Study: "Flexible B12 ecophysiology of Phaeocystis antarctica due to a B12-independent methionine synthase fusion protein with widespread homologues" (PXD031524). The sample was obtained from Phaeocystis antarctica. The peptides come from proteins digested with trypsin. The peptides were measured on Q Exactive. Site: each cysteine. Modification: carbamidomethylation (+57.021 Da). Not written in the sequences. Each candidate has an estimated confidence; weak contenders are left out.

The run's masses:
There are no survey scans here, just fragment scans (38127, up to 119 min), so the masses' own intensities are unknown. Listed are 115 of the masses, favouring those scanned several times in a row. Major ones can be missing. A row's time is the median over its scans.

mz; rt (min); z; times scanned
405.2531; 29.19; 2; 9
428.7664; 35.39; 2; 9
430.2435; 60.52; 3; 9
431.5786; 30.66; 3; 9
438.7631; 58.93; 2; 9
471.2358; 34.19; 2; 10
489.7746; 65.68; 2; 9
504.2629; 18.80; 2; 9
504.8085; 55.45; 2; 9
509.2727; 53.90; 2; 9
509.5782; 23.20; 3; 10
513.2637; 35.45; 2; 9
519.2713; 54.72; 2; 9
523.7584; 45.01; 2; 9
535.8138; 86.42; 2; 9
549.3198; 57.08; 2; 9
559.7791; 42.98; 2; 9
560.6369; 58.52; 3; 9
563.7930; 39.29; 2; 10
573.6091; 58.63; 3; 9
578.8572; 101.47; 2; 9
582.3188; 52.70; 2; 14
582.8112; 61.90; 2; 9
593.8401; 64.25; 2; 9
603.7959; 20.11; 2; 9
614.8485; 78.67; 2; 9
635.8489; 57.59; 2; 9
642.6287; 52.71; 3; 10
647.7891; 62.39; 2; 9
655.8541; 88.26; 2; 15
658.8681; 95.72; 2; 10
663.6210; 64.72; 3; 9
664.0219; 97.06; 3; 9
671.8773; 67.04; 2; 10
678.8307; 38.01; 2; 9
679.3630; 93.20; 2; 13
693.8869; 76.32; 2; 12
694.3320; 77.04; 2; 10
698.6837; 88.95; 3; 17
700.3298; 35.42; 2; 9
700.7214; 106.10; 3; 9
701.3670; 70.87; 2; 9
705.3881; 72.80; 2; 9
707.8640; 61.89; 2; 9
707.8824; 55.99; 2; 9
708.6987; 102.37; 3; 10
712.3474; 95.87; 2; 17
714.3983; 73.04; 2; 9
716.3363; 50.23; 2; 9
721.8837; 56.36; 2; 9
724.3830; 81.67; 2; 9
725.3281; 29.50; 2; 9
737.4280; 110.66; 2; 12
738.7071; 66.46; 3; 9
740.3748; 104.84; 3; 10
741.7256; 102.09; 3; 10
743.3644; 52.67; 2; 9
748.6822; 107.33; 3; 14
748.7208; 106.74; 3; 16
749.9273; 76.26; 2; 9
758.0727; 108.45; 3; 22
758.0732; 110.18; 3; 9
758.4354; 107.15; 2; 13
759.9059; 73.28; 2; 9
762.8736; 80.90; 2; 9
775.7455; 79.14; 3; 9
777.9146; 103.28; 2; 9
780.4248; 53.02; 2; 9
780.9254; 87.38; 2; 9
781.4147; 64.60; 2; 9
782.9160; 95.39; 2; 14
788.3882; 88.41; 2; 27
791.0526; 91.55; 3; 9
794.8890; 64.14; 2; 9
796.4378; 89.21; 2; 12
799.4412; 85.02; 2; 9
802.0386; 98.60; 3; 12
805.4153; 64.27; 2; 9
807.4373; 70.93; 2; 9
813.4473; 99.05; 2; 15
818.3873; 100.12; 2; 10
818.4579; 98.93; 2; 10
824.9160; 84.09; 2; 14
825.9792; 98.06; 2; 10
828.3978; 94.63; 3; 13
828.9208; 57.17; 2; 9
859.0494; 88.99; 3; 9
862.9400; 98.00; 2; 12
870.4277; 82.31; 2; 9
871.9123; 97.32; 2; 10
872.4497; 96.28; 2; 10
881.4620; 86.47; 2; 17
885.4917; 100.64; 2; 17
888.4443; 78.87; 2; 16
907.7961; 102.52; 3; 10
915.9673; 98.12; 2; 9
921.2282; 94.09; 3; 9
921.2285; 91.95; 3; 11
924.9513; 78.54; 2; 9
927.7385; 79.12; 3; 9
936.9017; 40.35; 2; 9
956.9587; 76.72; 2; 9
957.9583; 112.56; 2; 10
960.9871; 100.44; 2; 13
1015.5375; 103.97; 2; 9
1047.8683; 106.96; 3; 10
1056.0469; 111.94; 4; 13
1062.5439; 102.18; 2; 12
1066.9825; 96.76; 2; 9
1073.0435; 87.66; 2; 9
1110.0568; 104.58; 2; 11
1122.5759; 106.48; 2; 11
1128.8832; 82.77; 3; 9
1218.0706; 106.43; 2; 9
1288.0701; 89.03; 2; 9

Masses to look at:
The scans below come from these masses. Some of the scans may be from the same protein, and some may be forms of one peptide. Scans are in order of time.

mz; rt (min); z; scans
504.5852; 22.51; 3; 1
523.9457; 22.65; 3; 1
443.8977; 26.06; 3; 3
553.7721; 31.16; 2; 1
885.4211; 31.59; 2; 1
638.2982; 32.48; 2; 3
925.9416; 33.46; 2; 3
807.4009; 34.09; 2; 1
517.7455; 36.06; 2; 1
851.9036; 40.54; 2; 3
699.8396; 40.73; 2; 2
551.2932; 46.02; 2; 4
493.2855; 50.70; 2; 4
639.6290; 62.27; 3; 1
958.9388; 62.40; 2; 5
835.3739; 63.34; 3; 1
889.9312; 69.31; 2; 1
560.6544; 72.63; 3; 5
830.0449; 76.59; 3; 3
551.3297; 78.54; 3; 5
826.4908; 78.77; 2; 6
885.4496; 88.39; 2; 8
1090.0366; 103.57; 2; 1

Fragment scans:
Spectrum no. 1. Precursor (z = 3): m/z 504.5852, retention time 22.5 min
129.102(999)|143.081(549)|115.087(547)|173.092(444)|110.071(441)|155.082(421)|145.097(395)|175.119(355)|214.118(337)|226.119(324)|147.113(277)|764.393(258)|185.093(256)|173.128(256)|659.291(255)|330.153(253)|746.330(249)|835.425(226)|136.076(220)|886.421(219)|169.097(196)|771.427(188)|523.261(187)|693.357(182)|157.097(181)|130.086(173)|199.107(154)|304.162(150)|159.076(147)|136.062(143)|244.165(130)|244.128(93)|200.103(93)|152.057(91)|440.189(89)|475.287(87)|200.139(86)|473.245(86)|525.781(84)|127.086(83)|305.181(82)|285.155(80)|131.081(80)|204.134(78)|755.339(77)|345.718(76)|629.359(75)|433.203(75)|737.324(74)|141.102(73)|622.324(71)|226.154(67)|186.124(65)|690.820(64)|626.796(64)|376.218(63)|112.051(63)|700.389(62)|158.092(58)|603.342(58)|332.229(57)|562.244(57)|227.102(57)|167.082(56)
Peak annotations: 175.12 y1, 304.16 y2, 433.20 y3, 562.24 y4, 330.15 y5++, 746.33 y6, 226.15 b2, 158.09 y1-NH3
Possible sequences:
1) KPKPSPMSPEEER | very likely
From: transketolase (PANT1444_LOCUS1571, A0A7S0E1X1)

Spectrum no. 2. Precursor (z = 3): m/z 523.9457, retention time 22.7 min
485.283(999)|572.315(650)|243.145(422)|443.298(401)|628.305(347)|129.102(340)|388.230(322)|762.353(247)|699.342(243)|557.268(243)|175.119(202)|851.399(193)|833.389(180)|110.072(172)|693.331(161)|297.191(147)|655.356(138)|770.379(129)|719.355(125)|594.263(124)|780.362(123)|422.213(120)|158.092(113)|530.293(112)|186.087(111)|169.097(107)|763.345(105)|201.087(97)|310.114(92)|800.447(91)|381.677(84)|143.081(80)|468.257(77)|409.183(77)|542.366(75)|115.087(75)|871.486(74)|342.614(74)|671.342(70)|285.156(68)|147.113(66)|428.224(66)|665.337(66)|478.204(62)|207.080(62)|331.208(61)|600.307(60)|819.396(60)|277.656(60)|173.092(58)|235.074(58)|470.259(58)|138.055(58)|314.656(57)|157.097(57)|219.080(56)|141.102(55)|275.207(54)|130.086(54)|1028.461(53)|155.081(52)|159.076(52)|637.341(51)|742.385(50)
Peak annotations: 147.11 y1, 275.21 y2, 443.30 y4, 542.37 y5, 800.45 y7, 871.49 y8, 428.22 b4, 557.27 b5, 628.31 b6, 314.66 b6++, 699.34 b7, 770.38 b8, 1028.46 b10, 129.10 y1-H2O, 130.09 y1-NH3, 600.31 a6, 671.34 a7, 742.39 a8, 297.19 internal-PAK
Possible sequences:
1) RAAEEAAAEEVPAKK | near certain
From: RRM domain-containing protein (PANT1444_LOCUS19668, A0A7S0I2A3)

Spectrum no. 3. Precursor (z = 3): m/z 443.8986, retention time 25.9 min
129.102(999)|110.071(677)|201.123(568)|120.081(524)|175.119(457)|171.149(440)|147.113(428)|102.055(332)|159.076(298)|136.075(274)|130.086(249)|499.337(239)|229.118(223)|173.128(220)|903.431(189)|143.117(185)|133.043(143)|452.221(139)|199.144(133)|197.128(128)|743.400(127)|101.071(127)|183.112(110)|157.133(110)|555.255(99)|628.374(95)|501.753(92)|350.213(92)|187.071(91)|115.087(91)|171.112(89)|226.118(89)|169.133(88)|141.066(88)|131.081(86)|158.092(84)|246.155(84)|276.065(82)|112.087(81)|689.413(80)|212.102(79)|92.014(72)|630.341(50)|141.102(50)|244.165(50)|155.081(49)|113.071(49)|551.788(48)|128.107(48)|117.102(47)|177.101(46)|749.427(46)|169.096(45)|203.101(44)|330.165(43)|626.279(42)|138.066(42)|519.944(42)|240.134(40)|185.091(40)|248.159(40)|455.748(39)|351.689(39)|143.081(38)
Peak annotations: 175.12 y1, 499.34 y4, 628.37 y5, 743.40 y6, 903.43 y7, 452.22 y7++, 501.75 y8++, 229.12 b2, 158.09 y1-NH3, 201.12 a2, 102.06 imm E, 112.09 imm R-NH3, 133.04 imm C(cam)
Possible sequences:
1) VEVVCDEPVKR | near certain
From: Uncharacterized protein (PANT1444_LOCUS10500, A0A7S0EQN0)

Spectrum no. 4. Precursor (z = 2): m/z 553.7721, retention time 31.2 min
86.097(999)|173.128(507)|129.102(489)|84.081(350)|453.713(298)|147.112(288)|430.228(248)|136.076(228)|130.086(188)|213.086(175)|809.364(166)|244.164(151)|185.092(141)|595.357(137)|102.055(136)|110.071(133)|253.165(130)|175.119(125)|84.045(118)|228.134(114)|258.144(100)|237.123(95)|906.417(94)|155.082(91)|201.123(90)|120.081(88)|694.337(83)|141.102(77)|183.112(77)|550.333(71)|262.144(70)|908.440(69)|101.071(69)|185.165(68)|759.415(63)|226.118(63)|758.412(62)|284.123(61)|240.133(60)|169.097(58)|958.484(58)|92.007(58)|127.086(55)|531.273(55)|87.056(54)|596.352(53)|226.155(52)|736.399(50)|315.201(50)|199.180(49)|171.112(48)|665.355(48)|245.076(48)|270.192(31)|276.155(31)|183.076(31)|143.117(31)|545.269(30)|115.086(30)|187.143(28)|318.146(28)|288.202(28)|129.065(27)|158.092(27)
Peak annotations: 147.11 y1, 430.23 y4, 531.27 y5, 694.34 y6, 809.36 y7, 906.42 y8, 453.71 y8++, 201.12 b2, 129.10 y1-H2O, 130.09 y1-NH3, 183.11 b2-H2O, 173.13 a2, 141.10 internal-PA-CO, 169.10 internal-PA, 185.09 internal-PD-CO, 213.09 internal-PD, 284.12 internal-PAD, 84.08 imm K-NH3, 86.10 imm L/I, 136.08 imm Y
Possible sequences:
1) SLPDYTPADK | near certain
From: transketolase (PANT1444_LOCUS1571, A0A7S0E1X1)

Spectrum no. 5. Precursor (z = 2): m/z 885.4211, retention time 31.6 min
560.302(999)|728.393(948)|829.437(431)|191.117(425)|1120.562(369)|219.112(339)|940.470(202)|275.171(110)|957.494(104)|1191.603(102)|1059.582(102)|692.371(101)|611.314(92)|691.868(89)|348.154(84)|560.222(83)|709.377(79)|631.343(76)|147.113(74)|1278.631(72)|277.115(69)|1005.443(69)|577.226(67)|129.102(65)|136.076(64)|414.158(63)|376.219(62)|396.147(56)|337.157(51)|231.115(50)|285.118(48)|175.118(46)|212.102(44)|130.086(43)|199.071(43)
Peak annotations: 147.11 y1, 275.17 y3, 376.22 y4, 560.30 y6, 631.34 y7, 728.39 y8, 829.44 y9, 957.49 y10, 1120.56 y11, 1191.60 y12, 1278.63 y13, 219.11 b2, 348.15 b3, 129.10 y1-H2O, 130.09 y1-NH3, 940.47 y10-NH3, 191.12 a2, 277.12 internal-FE, 136.08 imm Y
Possible sequences:
1) AFESGSAYQTPAPSTGAK | near certain
From: WW domain-containing protein (PANT1444_LOCUS14032, A0A7S0EWC1)

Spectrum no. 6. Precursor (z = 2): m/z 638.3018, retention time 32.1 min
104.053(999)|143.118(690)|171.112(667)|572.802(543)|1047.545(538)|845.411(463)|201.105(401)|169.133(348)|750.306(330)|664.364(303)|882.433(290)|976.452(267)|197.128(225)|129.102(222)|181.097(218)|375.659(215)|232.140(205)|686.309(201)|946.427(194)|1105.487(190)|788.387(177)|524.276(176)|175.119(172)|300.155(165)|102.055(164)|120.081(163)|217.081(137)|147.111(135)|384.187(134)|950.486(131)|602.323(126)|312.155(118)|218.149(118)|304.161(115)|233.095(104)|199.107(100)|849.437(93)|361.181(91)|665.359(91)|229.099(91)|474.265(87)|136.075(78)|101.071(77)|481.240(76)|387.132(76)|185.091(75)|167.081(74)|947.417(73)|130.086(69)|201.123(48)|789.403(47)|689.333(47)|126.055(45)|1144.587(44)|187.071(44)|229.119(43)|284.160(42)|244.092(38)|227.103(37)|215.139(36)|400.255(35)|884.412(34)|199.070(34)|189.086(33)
Peak annotations: 175.12 y1, 232.14 y2, 361.18 y3, 474.27 y4, 602.32 y5, 788.39 y7, 845.41 y8, 976.45 y9, 1105.49 y10, 171.11 b2, 300.16 b3, 143.12 a2, 244.09 internal-GGE, 101.07 imm Q, 102.06 imm E, 104.05 imm M
Possible sequences:
1) AVEMGGEQLEGR | near certain
From: RRM domain-containing protein (PANT1444_LOCUS19668, A0A7S0I2A3)

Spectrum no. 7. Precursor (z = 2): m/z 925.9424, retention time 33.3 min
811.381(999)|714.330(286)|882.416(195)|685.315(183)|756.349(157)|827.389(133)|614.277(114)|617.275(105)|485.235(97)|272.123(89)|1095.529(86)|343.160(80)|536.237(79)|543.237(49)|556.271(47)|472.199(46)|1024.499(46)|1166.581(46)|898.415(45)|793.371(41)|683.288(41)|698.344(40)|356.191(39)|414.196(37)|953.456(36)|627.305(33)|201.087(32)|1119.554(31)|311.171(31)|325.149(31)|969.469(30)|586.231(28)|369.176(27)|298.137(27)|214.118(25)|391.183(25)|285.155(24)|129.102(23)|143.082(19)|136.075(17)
Peak annotations: 391.18 y3, 617.28 y5, 714.33 y6, 811.38 y7, 882.42 y8, 953.46 y9, 1024.50 y10, 1095.53 y11, 1166.58 y12, 143.08 b2, 272.12 b3, 343.16 b4, 472.20 b5, 543.24 b6, 614.28 b7, 685.32 b8, 756.35 b9, 827.39 b10, 898.42 b11, 969.47 b12, 129.10 y1-H2O, 793.37 y7-H2O, 325.15 b4-H2O, 1119.55 b14-H2O, 201.09 internal-AE, 214.12 internal-AAA, 285.16 internal-AAAA, 311.17 internal-AAAP, 536.24 internal-PPPED
Possible sequences:
1) AAEAEAAAAAAAAPPPEDEK | near certain
From: RRM domain-containing protein (PANT1444_LOCUS19668, A0A7S0I2A3)

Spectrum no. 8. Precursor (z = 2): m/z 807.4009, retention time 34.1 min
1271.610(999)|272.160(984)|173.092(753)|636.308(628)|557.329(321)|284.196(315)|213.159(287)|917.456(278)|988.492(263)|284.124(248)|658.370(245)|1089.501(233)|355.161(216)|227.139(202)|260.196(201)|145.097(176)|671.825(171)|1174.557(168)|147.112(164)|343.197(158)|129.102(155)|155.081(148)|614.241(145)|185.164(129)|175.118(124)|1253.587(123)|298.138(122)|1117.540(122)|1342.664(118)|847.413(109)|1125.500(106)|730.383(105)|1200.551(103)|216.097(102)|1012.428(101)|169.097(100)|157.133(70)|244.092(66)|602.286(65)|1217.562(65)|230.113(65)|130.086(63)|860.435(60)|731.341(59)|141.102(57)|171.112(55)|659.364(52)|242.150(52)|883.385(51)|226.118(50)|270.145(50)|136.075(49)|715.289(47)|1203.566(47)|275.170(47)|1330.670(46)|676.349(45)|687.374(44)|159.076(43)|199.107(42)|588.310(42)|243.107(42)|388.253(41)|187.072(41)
Peak annotations: 147.11 y1, 260.20 y2, 557.33 y5, 658.37 y6, 860.44 y8, 917.46 y9, 988.49 y10, 1117.54 y11, 1174.56 y12, 1271.61 y13, 636.31 y13++, 671.83 y14++, 173.09 b2, 272.16 b3, 343.20 b4, 129.10 y1-H2O, 130.09 y1-NH3, 155.08 b2-H2O, 145.10 a2, 141.10 internal-AP-CO, 159.08 internal-GE-CO, 169.10 internal-AP, 171.11 internal-AV, 187.07 internal-GE, 199.11 internal-TP, 216.10 internal-AGS, 226.12 internal-APG, 242.15 internal-AVA, 270.15 internal-TPA, 284.12 internal-PGE, 298.14 internal-PAE, 355.16 internal-APGE
Possible sequences:
1) TAVAPGEAGSDTPAELK | near certain
From: Thiopurine S-methyltransferase (PANT1444_LOCUS12765, A0A7S0HSR1)

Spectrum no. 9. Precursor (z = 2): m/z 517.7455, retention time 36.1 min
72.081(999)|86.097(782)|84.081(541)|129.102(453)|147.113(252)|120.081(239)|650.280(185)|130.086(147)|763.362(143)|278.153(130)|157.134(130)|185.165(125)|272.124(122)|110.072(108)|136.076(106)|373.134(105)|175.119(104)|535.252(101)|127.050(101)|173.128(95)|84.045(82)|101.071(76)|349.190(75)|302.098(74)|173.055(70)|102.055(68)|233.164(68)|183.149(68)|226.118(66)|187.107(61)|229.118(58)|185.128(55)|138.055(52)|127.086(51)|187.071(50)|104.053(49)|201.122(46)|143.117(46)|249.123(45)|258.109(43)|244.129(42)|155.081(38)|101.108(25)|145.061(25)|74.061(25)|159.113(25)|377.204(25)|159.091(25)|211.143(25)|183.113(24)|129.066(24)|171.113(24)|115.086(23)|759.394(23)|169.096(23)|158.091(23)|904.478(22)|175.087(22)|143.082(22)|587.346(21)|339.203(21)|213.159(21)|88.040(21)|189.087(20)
Peak annotations: 147.11 y1, 278.15 y2, 349.19 y3, 535.25 y5, 650.28 y6, 763.36 y7, 173.06 b2, 272.12 b3, 129.10 y1-H2O, 130.09 y1-NH3, 145.06 a2, 244.13 a3, 185.17 internal-VL-CO, 187.07 internal-DA, 201.12 internal-LD-CO, 213.16 internal-VL, 229.12 internal-LD, 258.11 internal-ADA, 302.10 internal-DAD, 373.13 internal-DADA, 72.08 imm V, 84.08 imm K-NH3, 86.10 imm L/I, 88.04 imm D, 101.11 imm K, 104.05 imm M
Possible sequences:
1) GDVLDADAMK | near certain
From: FAD-dependent oxidoreductase domain-containing protein 1 (PANT1444_LOCUS49, A0A7S0DV94)

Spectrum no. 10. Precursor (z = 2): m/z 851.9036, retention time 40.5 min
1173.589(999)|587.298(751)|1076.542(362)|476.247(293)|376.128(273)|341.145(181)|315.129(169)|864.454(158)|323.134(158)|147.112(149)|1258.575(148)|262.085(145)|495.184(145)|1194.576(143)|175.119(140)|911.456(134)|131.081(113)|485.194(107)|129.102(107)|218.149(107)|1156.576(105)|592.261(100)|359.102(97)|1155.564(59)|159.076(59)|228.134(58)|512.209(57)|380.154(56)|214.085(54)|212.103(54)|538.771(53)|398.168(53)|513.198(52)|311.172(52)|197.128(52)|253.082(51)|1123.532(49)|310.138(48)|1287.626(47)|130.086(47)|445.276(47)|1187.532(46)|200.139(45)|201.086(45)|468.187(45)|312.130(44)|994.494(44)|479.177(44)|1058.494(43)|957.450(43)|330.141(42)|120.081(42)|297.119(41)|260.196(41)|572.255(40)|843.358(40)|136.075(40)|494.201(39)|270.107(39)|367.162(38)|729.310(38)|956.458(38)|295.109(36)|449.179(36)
Peak annotations: 147.11 y1, 218.15 y2, 445.28 y4, 864.45 y8, 1076.54 y10, 538.77 y10++, 1173.59 y11, 587.30 y11++, 1287.63 y12, 201.09 b2, 129.10 y1-H2O, 130.09 y1-NH3, 200.14 y2-H2O, 341.15 b4-H2O, 398.17 b5-H2O, 512.21 b6-H2O, 513.20 b6-NH3, 131.08 internal-GT-CO, 159.08 internal-GT, 212.10 internal-NP, 228.13 internal-NL, 270.11 internal-PDG, 310.14 internal-PPD, 330.14 internal-GTGN, 367.16 internal-PPDG, 120.08 imm F
Possible sequences:
1) EAGTGNPPDGSFQNLAK | near certain
From: Peptidyl-prolyl cis-trans isomerase (PANT1444_LOCUS4330, A0A7S0HGE2)

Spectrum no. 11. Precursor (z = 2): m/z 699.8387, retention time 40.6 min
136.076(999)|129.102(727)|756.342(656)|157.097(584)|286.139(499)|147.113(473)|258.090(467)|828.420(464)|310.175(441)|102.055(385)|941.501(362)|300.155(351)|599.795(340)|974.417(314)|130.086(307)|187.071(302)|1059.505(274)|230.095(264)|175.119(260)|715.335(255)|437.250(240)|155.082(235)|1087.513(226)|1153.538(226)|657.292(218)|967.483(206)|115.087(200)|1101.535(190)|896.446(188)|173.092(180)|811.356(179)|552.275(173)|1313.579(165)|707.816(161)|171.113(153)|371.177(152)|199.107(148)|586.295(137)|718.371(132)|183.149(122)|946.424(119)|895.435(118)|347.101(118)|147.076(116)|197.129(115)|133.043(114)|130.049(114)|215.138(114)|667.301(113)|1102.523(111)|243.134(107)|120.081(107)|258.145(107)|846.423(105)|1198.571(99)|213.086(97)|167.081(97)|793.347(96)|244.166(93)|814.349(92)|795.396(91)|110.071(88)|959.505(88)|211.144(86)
Peak annotations: 147.08 y1, 586.30 y5, 715.34 y6, 828.42 y7, 941.50 y8, 1101.54 y9, 1198.57 y10, 599.80 y10++, 130.05 y1-NH3, 102.06 a1, 173.09 a2, 133.04 imm C(cam)
Possible sequences:
1) EAPCLLERPDAQ | very likely
From: transketolase (PANT1444_LOCUS1571, A0A7S0E1X1)

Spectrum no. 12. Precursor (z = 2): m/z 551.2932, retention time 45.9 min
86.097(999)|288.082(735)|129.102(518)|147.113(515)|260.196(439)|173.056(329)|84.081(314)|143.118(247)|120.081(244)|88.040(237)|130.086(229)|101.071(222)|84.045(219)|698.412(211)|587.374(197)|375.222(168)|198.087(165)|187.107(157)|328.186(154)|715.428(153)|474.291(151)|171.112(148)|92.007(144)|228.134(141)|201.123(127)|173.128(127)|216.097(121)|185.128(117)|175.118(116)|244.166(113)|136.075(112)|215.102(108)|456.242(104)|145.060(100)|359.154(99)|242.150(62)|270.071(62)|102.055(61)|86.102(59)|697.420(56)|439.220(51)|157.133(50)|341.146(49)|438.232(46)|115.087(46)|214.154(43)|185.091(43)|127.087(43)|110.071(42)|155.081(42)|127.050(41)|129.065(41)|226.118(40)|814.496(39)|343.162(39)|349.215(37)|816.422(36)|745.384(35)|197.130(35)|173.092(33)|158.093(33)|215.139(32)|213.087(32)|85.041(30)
Peak annotations: none
Possible sequences: unassigned

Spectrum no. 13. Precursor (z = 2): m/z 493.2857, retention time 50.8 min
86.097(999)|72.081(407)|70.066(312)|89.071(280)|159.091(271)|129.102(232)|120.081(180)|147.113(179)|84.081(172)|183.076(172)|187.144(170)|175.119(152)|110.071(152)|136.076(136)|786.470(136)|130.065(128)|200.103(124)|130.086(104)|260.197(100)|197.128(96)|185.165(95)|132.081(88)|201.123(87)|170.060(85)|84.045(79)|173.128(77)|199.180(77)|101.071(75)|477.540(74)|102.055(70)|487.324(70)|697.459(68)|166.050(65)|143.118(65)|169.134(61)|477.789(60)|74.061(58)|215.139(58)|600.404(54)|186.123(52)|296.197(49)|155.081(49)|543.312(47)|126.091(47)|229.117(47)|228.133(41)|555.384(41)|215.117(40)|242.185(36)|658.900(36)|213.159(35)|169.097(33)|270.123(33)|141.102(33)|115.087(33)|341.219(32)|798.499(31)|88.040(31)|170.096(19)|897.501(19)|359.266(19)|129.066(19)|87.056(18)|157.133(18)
Peak annotations: 147.11 y1, 260.20 y2, 487.32 y5, 600.40 y6, 786.47 y8, 200.10 b2, 129.10 y1-H2O, 130.09 y1-NH3, 242.19 y2-H2O, 897.50 y9-NH3, 183.08 b2-NH3, 228.13 internal-LGG, 341.22 internal-LGGL, 84.05 imm E-H2O, 84.08 imm K-NH3, 86.10 imm L/I, 101.07 imm Q, 102.06 imm E
Possible sequences:
1) AQGELGGLLK | near certain
From: cytochrome-b5 reductase (PANT1444_LOCUS10123, A0A7S0EMP4)

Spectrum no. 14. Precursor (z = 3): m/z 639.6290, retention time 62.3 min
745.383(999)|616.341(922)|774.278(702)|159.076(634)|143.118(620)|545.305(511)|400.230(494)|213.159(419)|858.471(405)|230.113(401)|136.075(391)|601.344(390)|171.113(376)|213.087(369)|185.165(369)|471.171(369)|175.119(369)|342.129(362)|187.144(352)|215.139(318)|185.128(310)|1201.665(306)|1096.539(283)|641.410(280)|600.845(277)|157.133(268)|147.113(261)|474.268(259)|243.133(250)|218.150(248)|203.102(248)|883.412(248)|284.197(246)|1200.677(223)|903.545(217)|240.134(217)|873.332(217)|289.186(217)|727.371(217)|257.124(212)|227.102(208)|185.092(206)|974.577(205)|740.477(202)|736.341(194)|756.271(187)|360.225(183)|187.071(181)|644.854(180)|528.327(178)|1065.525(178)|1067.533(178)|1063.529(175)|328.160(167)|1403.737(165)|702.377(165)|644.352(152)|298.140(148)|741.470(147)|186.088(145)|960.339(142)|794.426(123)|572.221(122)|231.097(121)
Peak annotations: 147.11 y1, 218.15 y2, 289.19 y3, 360.23 y4, 474.27 y5, 545.31 y6, 616.34 y7, 745.38 y8, 858.47 y9, 187.07 b2, 960.34 b9, 727.37 y8-H2O, 159.08 a2, 257.12 internal-AAN, 328.16 internal-AANA, 342.13 internal-PDE, 471.17 internal-PDEE, 572.22 internal-PDEET
Possible sequences:
1) DAPDEETSDVLEAANAAAK | near certain
From: K Homology domain-containing protein (PANT1444_LOCUS6999, A0A7S0EE98)

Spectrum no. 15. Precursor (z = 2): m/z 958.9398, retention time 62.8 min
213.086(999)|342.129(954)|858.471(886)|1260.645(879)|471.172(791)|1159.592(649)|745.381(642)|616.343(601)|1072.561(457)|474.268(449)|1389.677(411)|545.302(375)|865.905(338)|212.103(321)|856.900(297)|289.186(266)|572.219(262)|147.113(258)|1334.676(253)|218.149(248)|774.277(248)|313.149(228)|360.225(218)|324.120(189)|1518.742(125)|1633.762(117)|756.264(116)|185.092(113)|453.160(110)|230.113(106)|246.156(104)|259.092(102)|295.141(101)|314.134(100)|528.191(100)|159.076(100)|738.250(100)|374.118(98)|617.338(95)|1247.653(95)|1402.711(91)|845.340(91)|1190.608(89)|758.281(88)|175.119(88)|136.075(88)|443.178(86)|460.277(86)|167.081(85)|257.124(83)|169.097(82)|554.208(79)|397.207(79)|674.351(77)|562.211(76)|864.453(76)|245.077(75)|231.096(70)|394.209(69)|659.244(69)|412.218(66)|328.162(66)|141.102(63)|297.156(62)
The same neutral mass as scan 14, at another charge and at about the same time. The peaks in common include scan 14's y2, y3, y4, y5, y6, y7, y8 and y9.
Peak annotations: 147.11 y1, 218.15 y2, 289.19 y3, 360.23 y4, 474.27 y5, 545.30 y6, 616.34 y7, 745.38 y8, 858.47 y9, 1072.56 y11, 1159.59 y12, 1260.65 y13, 1389.68 y14, 1518.74 y15, 1633.76 y16, 865.91 y17++, 528.19 b5, 758.28 b7, 856.90 y17-H2O++, 159.08 a2, 141.10 internal-AP-CO, 169.10 internal-AP, 185.09 internal-PD-CO, 213.09 internal-PD, 231.10 internal-ET, 245.08 internal-DE, 257.12 internal-AAN, 259.09 internal-EE, 324.12 internal-PDE-H2O, 328.16 internal-AANA, 342.13 internal-PDE, 374.12 internal-DEE, 471.17 internal-PDEE, 572.22 internal-PDEET
Possible sequences:
1) DAPDEETSDVLEAANAAAK | near certain
From: K Homology domain-containing protein (PANT1444_LOCUS6999, A0A7S0EE98)

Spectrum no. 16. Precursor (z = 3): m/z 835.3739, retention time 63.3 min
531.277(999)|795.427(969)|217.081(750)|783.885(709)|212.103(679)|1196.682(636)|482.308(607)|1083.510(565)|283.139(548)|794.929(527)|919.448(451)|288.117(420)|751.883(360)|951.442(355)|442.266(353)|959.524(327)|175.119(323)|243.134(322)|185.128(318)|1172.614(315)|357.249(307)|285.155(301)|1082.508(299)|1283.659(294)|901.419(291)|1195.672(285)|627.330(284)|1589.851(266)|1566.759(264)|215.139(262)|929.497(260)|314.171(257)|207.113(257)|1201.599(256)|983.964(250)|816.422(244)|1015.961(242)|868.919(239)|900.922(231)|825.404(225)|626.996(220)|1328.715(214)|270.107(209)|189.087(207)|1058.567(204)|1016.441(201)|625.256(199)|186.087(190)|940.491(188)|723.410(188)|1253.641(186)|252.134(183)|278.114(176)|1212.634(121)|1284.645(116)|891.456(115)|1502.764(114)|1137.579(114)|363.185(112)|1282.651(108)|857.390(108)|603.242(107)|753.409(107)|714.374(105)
Peak annotations: 357.25 y3, 959.52 y8, 1253.64 y10, 627.33 y10++, 1566.76 y13, 783.89 y13++, 857.39 y14++, 900.92 y15++, 951.44 y16++, 1015.96 y17++, 217.08 b2, 288.12 b3, 603.24 b5, 1502.76 y13-CH4SO, 751.88 y13-CH4SO++, 825.40 y14-CH4SO++, 868.92 y15-CH4SO++, 983.96 y17-CH4SO++, 270.11 b3-H2O, 189.09 a2, 901.42 y15++ iso1
Possible sequences:
1) TDAWETSM(ox)PTDFM(ox)GPYREPLK | near certain
From: FAD-dependent oxidoreductase domain-containing protein 1 (PANT1444_LOCUS49, A0A7S0DV94)

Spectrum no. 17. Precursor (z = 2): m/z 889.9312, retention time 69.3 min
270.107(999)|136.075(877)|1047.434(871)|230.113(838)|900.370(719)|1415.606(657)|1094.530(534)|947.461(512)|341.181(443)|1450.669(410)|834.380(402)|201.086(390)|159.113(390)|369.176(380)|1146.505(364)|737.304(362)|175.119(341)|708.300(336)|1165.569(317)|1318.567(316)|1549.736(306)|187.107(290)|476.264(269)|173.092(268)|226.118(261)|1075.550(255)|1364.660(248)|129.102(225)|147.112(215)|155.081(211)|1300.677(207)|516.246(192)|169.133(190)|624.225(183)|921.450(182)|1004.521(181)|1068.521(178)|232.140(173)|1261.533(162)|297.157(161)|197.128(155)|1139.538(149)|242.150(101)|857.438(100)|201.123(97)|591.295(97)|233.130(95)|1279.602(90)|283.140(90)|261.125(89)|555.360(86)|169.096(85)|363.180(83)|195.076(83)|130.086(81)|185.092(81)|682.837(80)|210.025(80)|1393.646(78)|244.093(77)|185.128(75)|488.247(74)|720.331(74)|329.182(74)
Peak annotations: 175.12 y1, 232.14 y2, 363.18 y3, 476.26 y4, 591.30 y5, 720.33 y6, 834.38 y7, 947.46 y8, 1094.53 y9, 1165.57 y10, 1279.60 y11, 1393.65 y12, 1450.67 y13, 1549.74 y14, 230.11 b2, 329.18 b3, 369.18 b4-NH3
Possible sequences:
1) TQVGNNAFLNEDLMGR | near certain
From: Zeta-carotene desaturase, chloroplastic/chromoplastic (PANT1444_LOCUS20762, A0A7S0I513)

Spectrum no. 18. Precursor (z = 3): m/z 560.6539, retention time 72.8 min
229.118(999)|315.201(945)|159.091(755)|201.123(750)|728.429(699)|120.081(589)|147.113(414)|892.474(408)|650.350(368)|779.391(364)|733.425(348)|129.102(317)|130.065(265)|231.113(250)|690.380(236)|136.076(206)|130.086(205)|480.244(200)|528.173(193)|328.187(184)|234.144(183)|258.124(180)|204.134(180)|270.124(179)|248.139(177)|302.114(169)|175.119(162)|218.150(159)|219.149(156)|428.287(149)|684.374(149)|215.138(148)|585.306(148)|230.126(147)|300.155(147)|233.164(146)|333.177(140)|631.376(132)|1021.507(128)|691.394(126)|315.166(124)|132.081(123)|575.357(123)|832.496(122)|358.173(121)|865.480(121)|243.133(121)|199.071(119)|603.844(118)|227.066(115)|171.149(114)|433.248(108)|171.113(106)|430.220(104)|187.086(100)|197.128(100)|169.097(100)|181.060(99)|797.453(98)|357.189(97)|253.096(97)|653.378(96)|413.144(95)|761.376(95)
Peak annotations: none
Possible sequences: unidentified

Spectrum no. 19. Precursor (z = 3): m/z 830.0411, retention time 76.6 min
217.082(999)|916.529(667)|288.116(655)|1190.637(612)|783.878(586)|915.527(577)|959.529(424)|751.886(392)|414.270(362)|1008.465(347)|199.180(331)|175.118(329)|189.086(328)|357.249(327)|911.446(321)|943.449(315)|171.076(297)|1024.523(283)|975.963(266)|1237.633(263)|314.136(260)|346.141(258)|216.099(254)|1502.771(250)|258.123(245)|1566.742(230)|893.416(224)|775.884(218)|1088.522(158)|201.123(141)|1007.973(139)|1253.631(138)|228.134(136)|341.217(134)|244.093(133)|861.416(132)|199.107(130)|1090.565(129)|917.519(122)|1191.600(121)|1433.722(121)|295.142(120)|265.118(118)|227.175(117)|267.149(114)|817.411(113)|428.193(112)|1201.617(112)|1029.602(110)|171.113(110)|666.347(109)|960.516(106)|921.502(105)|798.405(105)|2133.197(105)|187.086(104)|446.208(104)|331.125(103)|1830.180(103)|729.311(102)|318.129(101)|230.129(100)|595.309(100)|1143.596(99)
Compared with scan 16, this peptide measures about 16.00 Da lighter. The peaks in common include that scan's b2, b3, y3 and y8. Moved by the same mass, divided by the ion's charge: scan 16's y10 to 1237.63, y13++ to 775.88, y16++ to 943.45, y17++ to 1007.97.
Peak annotations: 357.25 y3, 959.53 y8, 1090.57 y9, 1237.63 y10, 775.88 y13++, 943.45 y16++, 1007.97 y17++, 217.08 b2, 288.12 b3, 911.45 y16-CH4SO++, 975.96 y17-CH4SO++, 189.09 a2, 314.14 internal-PTD, 318.13 internal-ETS, 346.14 internal-M(ox)PT
Possible sequences:
1) TDAWETSM(ox)PTDFMGPYREPLK | toss-up
2) TDAWETSMPTDFM(ox)GPYREPLK | long shot
The doubt is over which residue is modified.
From: FAD-dependent oxidoreductase domain-containing protein 1 (PANT1444_LOCUS49, A0A7S0DV94)

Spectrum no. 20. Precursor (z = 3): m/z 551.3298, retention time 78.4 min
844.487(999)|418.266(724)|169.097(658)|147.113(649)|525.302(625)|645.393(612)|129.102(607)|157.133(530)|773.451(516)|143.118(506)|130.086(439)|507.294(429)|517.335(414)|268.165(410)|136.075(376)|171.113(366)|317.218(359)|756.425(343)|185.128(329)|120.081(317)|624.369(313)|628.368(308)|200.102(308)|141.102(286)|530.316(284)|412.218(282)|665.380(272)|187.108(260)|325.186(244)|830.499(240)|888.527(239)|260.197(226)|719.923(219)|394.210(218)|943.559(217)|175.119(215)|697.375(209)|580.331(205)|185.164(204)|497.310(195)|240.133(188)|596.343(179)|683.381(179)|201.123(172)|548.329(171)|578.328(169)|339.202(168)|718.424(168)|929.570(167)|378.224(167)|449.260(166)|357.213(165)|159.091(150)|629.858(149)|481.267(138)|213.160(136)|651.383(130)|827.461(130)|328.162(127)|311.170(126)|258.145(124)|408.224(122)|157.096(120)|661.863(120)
Peak annotations: 147.11 y1, 260.20 y2, 317.22 y3, 418.27 y4, 517.34 y5, 645.39 y6, 773.45 y7, 844.49 y8, 943.56 y9, 185.13 b2, 596.34 b7, 129.10 y1-H2O, 130.09 y1-NH3, 201.12 y4-NH3++, 628.37 y6-NH3, 756.43 y7-NH3, 378.22 y7-H2O++, 827.46 y8-NH3, 578.33 b7-H2O, 157.13 a2, 240.13 internal-APA, 258.15 internal-GSL, 268.17 internal-PAV, 325.19 internal-PAVG, 328.16 internal-AQQ, 339.20 internal-APAV, 357.21 internal-VGSL, 412.22 internal-PAVGS, 525.30 internal-PAVGSL
Possible sequences:
1) LAPAVGSLVAQQVTGLK | near certain
From: FAD-dependent oxidoreductase domain-containing protein 1 (PANT1444_LOCUS49, A0A7S0DV94)

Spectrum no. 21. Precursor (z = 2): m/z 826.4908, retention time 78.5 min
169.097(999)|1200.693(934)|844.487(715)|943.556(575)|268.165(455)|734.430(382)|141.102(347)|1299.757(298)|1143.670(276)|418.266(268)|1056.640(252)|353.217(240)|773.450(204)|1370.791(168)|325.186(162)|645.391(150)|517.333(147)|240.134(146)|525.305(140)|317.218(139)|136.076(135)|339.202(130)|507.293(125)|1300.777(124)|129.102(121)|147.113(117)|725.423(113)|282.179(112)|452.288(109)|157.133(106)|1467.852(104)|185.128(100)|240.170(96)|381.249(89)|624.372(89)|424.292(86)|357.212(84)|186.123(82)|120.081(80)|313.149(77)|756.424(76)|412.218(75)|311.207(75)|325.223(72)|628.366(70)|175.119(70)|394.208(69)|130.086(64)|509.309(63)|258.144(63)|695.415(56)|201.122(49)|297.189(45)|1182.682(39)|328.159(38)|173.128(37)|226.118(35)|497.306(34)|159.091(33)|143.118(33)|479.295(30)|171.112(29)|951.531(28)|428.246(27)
Same neutral mass as scan 20, at another charge and at about the same time. Recurring here: scan 20's y1, y3, y4, y5, y6, y7, y8 and y9.
Peak annotations: 147.11 y1, 317.22 y3, 418.27 y4, 517.33 y5, 645.39 y6, 773.45 y7, 844.49 y8, 943.56 y9, 1056.64 y10, 1143.67 y11, 1200.69 y12, 1299.76 y13, 1370.79 y14, 1467.85 y15, 734.43 y15++, 185.13 b2, 282.18 b3, 353.22 b4, 452.29 b5, 509.31 b6, 129.10 y1-H2O, 130.09 y1-NH3, 628.37 y6-NH3, 756.42 y7-NH3, 1182.68 y12-H2O, 725.42 y15-H2O++, 157.13 a2, 325.22 a4, 424.29 a5, 141.10 internal-AP-CO, 143.12 internal-AV-CO, 169.10 internal-AP, 171.11 internal-AV, 173.13 internal-SL-CO, 201.12 internal-SL, 240.13 internal-APA, 258.14 internal-GSL, 268.17 internal-PAV, 325.19 internal-PAVG, 328.16 internal-AQQ, 339.20 internal-APAV, 357.21 internal-VGSL, 412.22 internal-PAVGS, 525.31 internal-PAVGSL
Possible sequences:
1) LAPAVGSLVAQQVTGLK | near certain
From: FAD-dependent oxidoreductase domain-containing protein 1 (PANT1444_LOCUS49, A0A7S0DV94)

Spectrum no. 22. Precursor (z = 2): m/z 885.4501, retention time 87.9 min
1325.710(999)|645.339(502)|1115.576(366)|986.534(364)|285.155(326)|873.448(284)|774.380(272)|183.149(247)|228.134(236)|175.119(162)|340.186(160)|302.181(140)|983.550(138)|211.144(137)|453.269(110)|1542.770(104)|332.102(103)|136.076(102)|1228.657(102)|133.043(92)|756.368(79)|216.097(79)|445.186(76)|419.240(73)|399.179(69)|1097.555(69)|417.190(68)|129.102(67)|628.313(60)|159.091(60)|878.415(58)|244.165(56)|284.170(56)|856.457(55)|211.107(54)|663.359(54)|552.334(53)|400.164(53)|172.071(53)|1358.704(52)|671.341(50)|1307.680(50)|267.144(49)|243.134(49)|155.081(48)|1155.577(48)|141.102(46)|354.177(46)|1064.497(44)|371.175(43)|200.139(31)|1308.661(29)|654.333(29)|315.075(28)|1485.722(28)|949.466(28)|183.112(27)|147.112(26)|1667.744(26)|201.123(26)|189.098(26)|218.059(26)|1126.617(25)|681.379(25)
Peak annotations: none
Possible sequences: unidentified

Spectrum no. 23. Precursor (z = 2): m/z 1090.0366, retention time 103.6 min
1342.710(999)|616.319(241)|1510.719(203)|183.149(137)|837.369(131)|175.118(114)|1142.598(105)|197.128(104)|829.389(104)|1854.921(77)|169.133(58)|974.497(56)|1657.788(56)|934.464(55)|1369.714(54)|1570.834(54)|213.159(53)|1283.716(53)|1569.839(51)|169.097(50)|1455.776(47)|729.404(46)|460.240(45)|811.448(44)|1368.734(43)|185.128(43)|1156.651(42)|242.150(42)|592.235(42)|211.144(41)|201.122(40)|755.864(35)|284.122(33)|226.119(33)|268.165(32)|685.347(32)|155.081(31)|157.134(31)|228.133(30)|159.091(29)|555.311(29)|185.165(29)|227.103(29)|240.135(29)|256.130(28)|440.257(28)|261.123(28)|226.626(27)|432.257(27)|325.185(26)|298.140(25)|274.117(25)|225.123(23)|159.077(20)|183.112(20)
Peak annotations: 175.12 y1, 616.32 y5, 729.40 y6, 974.50 y9, 1342.71 y13, 1455.78 y14, 1569.84 y15, 837.37 b9, 592.24 b7-H2O, 157.13 internal-LA-CO, 159.08 internal-AS, 169.10 internal-PA, 183.11 internal-SL-H2O, 183.15 internal-IP-CO, 185.13 internal-LA, 201.12 internal-SL, 211.14 internal-IP, 228.13 internal-NI, 256.13 internal-PAS, 274.12 internal-SW, 325.19 internal-NIP, 159.09 imm W, 1570.83 y15 iso1
Possible sequences:
1) SSGSSGFNIPASLASSIPSWAR | very likely
From: Protein kinase domain-containing protein (PANT1444_LOCUS18765, A0A7S0I089)

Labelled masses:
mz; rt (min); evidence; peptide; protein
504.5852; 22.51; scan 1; KPKPSPMSPEEER; transketolase (A0A7S0E1X1)
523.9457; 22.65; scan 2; RAAEEAAAEEVPAKK; RRM domain-containing protein (A0A7S0I2A3)
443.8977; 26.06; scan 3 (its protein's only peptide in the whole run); VEVVCDEPVKR; Uncharacterized protein (A0A7S0EQN0) (rests on one peptide)
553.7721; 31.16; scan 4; SLPDYTPADK; transketolase (A0A7S0E1X1)
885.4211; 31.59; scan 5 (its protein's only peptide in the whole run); AFESGSAYQTPAPSTGAK; WW domain-containing protein (A0A7S0EWC1) (rests on one peptide)
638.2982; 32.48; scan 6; AVEMGGEQLEGR; RRM domain-containing protein (A0A7S0I2A3)
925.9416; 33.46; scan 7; AAEAEAAAAAAAAPPPEDEK; RRM domain-containing protein (A0A7S0I2A3)
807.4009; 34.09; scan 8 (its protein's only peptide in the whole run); TAVAPGEAGSDTPAELK; Thiopurine S-methyltransferase (A0A7S0HSR1) (rests on one peptide)
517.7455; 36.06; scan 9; GDVLDADAMK; FAD-dependent oxidoreductase domain-containing protein 1 (A0A7S0DV94)
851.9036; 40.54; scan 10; EAGTGNPPDGSFQNLAK; Peptidyl-prolyl cis-trans isomerase (A0A7S0HGE2)
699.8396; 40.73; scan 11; EAPCLLERPDAQ; transketolase (A0A7S0E1X1)
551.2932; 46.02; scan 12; no label; -
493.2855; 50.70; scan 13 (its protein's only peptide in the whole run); AQGELGGLLK; cytochrome-b5 reductase (A0A7S0EMP4) (rests on one peptide)
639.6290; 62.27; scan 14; DAPDEETSDVLEAANAAAK; K Homology domain-containing protein (A0A7S0EE98)
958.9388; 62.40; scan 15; DAPDEETSDVLEAANAAAK; K Homology domain-containing protein (A0A7S0EE98)
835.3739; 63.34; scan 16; TDAWETSM(ox)PTDFM(ox)GPYREPLK; FAD-dependent oxidoreductase domain-containing protein 1 (A0A7S0DV94)
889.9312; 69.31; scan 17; TQVGNNAFLNEDLMGR; Zeta-carotene desaturase, chloroplastic/chromoplastic (A0A7S0I513)
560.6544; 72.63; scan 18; no label; -
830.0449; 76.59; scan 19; TDAWETSM(ox)PTDFMGPYREPLK (site uncertain); FAD-dependent oxidoreductase domain-containing protein 1 (A0A7S0DV94)
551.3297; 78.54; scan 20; LAPAVGSLVAQQVTGLK; FAD-dependent oxidoreductase domain-containing protein 1 (A0A7S0DV94)
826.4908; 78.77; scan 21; LAPAVGSLVAQQVTGLK; FAD-dependent oxidoreductase domain-containing protein 1 (A0A7S0DV94)
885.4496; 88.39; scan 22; no label; -
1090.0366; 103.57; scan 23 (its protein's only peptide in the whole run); SSGSSGFNIPASLASSIPSWAR; Protein kinase domain-containing protein (A0A7S0I089) (rests on one peptide)

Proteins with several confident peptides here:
- Scans 1, 4 and 11: 3 peptides of transketolase (PANT1444_LOCUS1571, A0A7S0E1X1). These scans cover residues 76-88, 424-433 and 752-763 of its 763 residues.
- Scans 2, 6 and 7: 3 peptides of RRM domain-containing protein (PANT1444_LOCUS19668, A0A7S0I2A3). These scans cover residues 54-73, 84-98 and 383-394 of its 417 residues.
- Scans 9, 16, 19, 20 and 21: 3 peptides of FAD-dependent oxidoreductase domain-containing protein 1 (PANT1444_LOCUS49, A0A7S0DV94). These scans cover residues 148-157 and 402-439 of its 447 residues.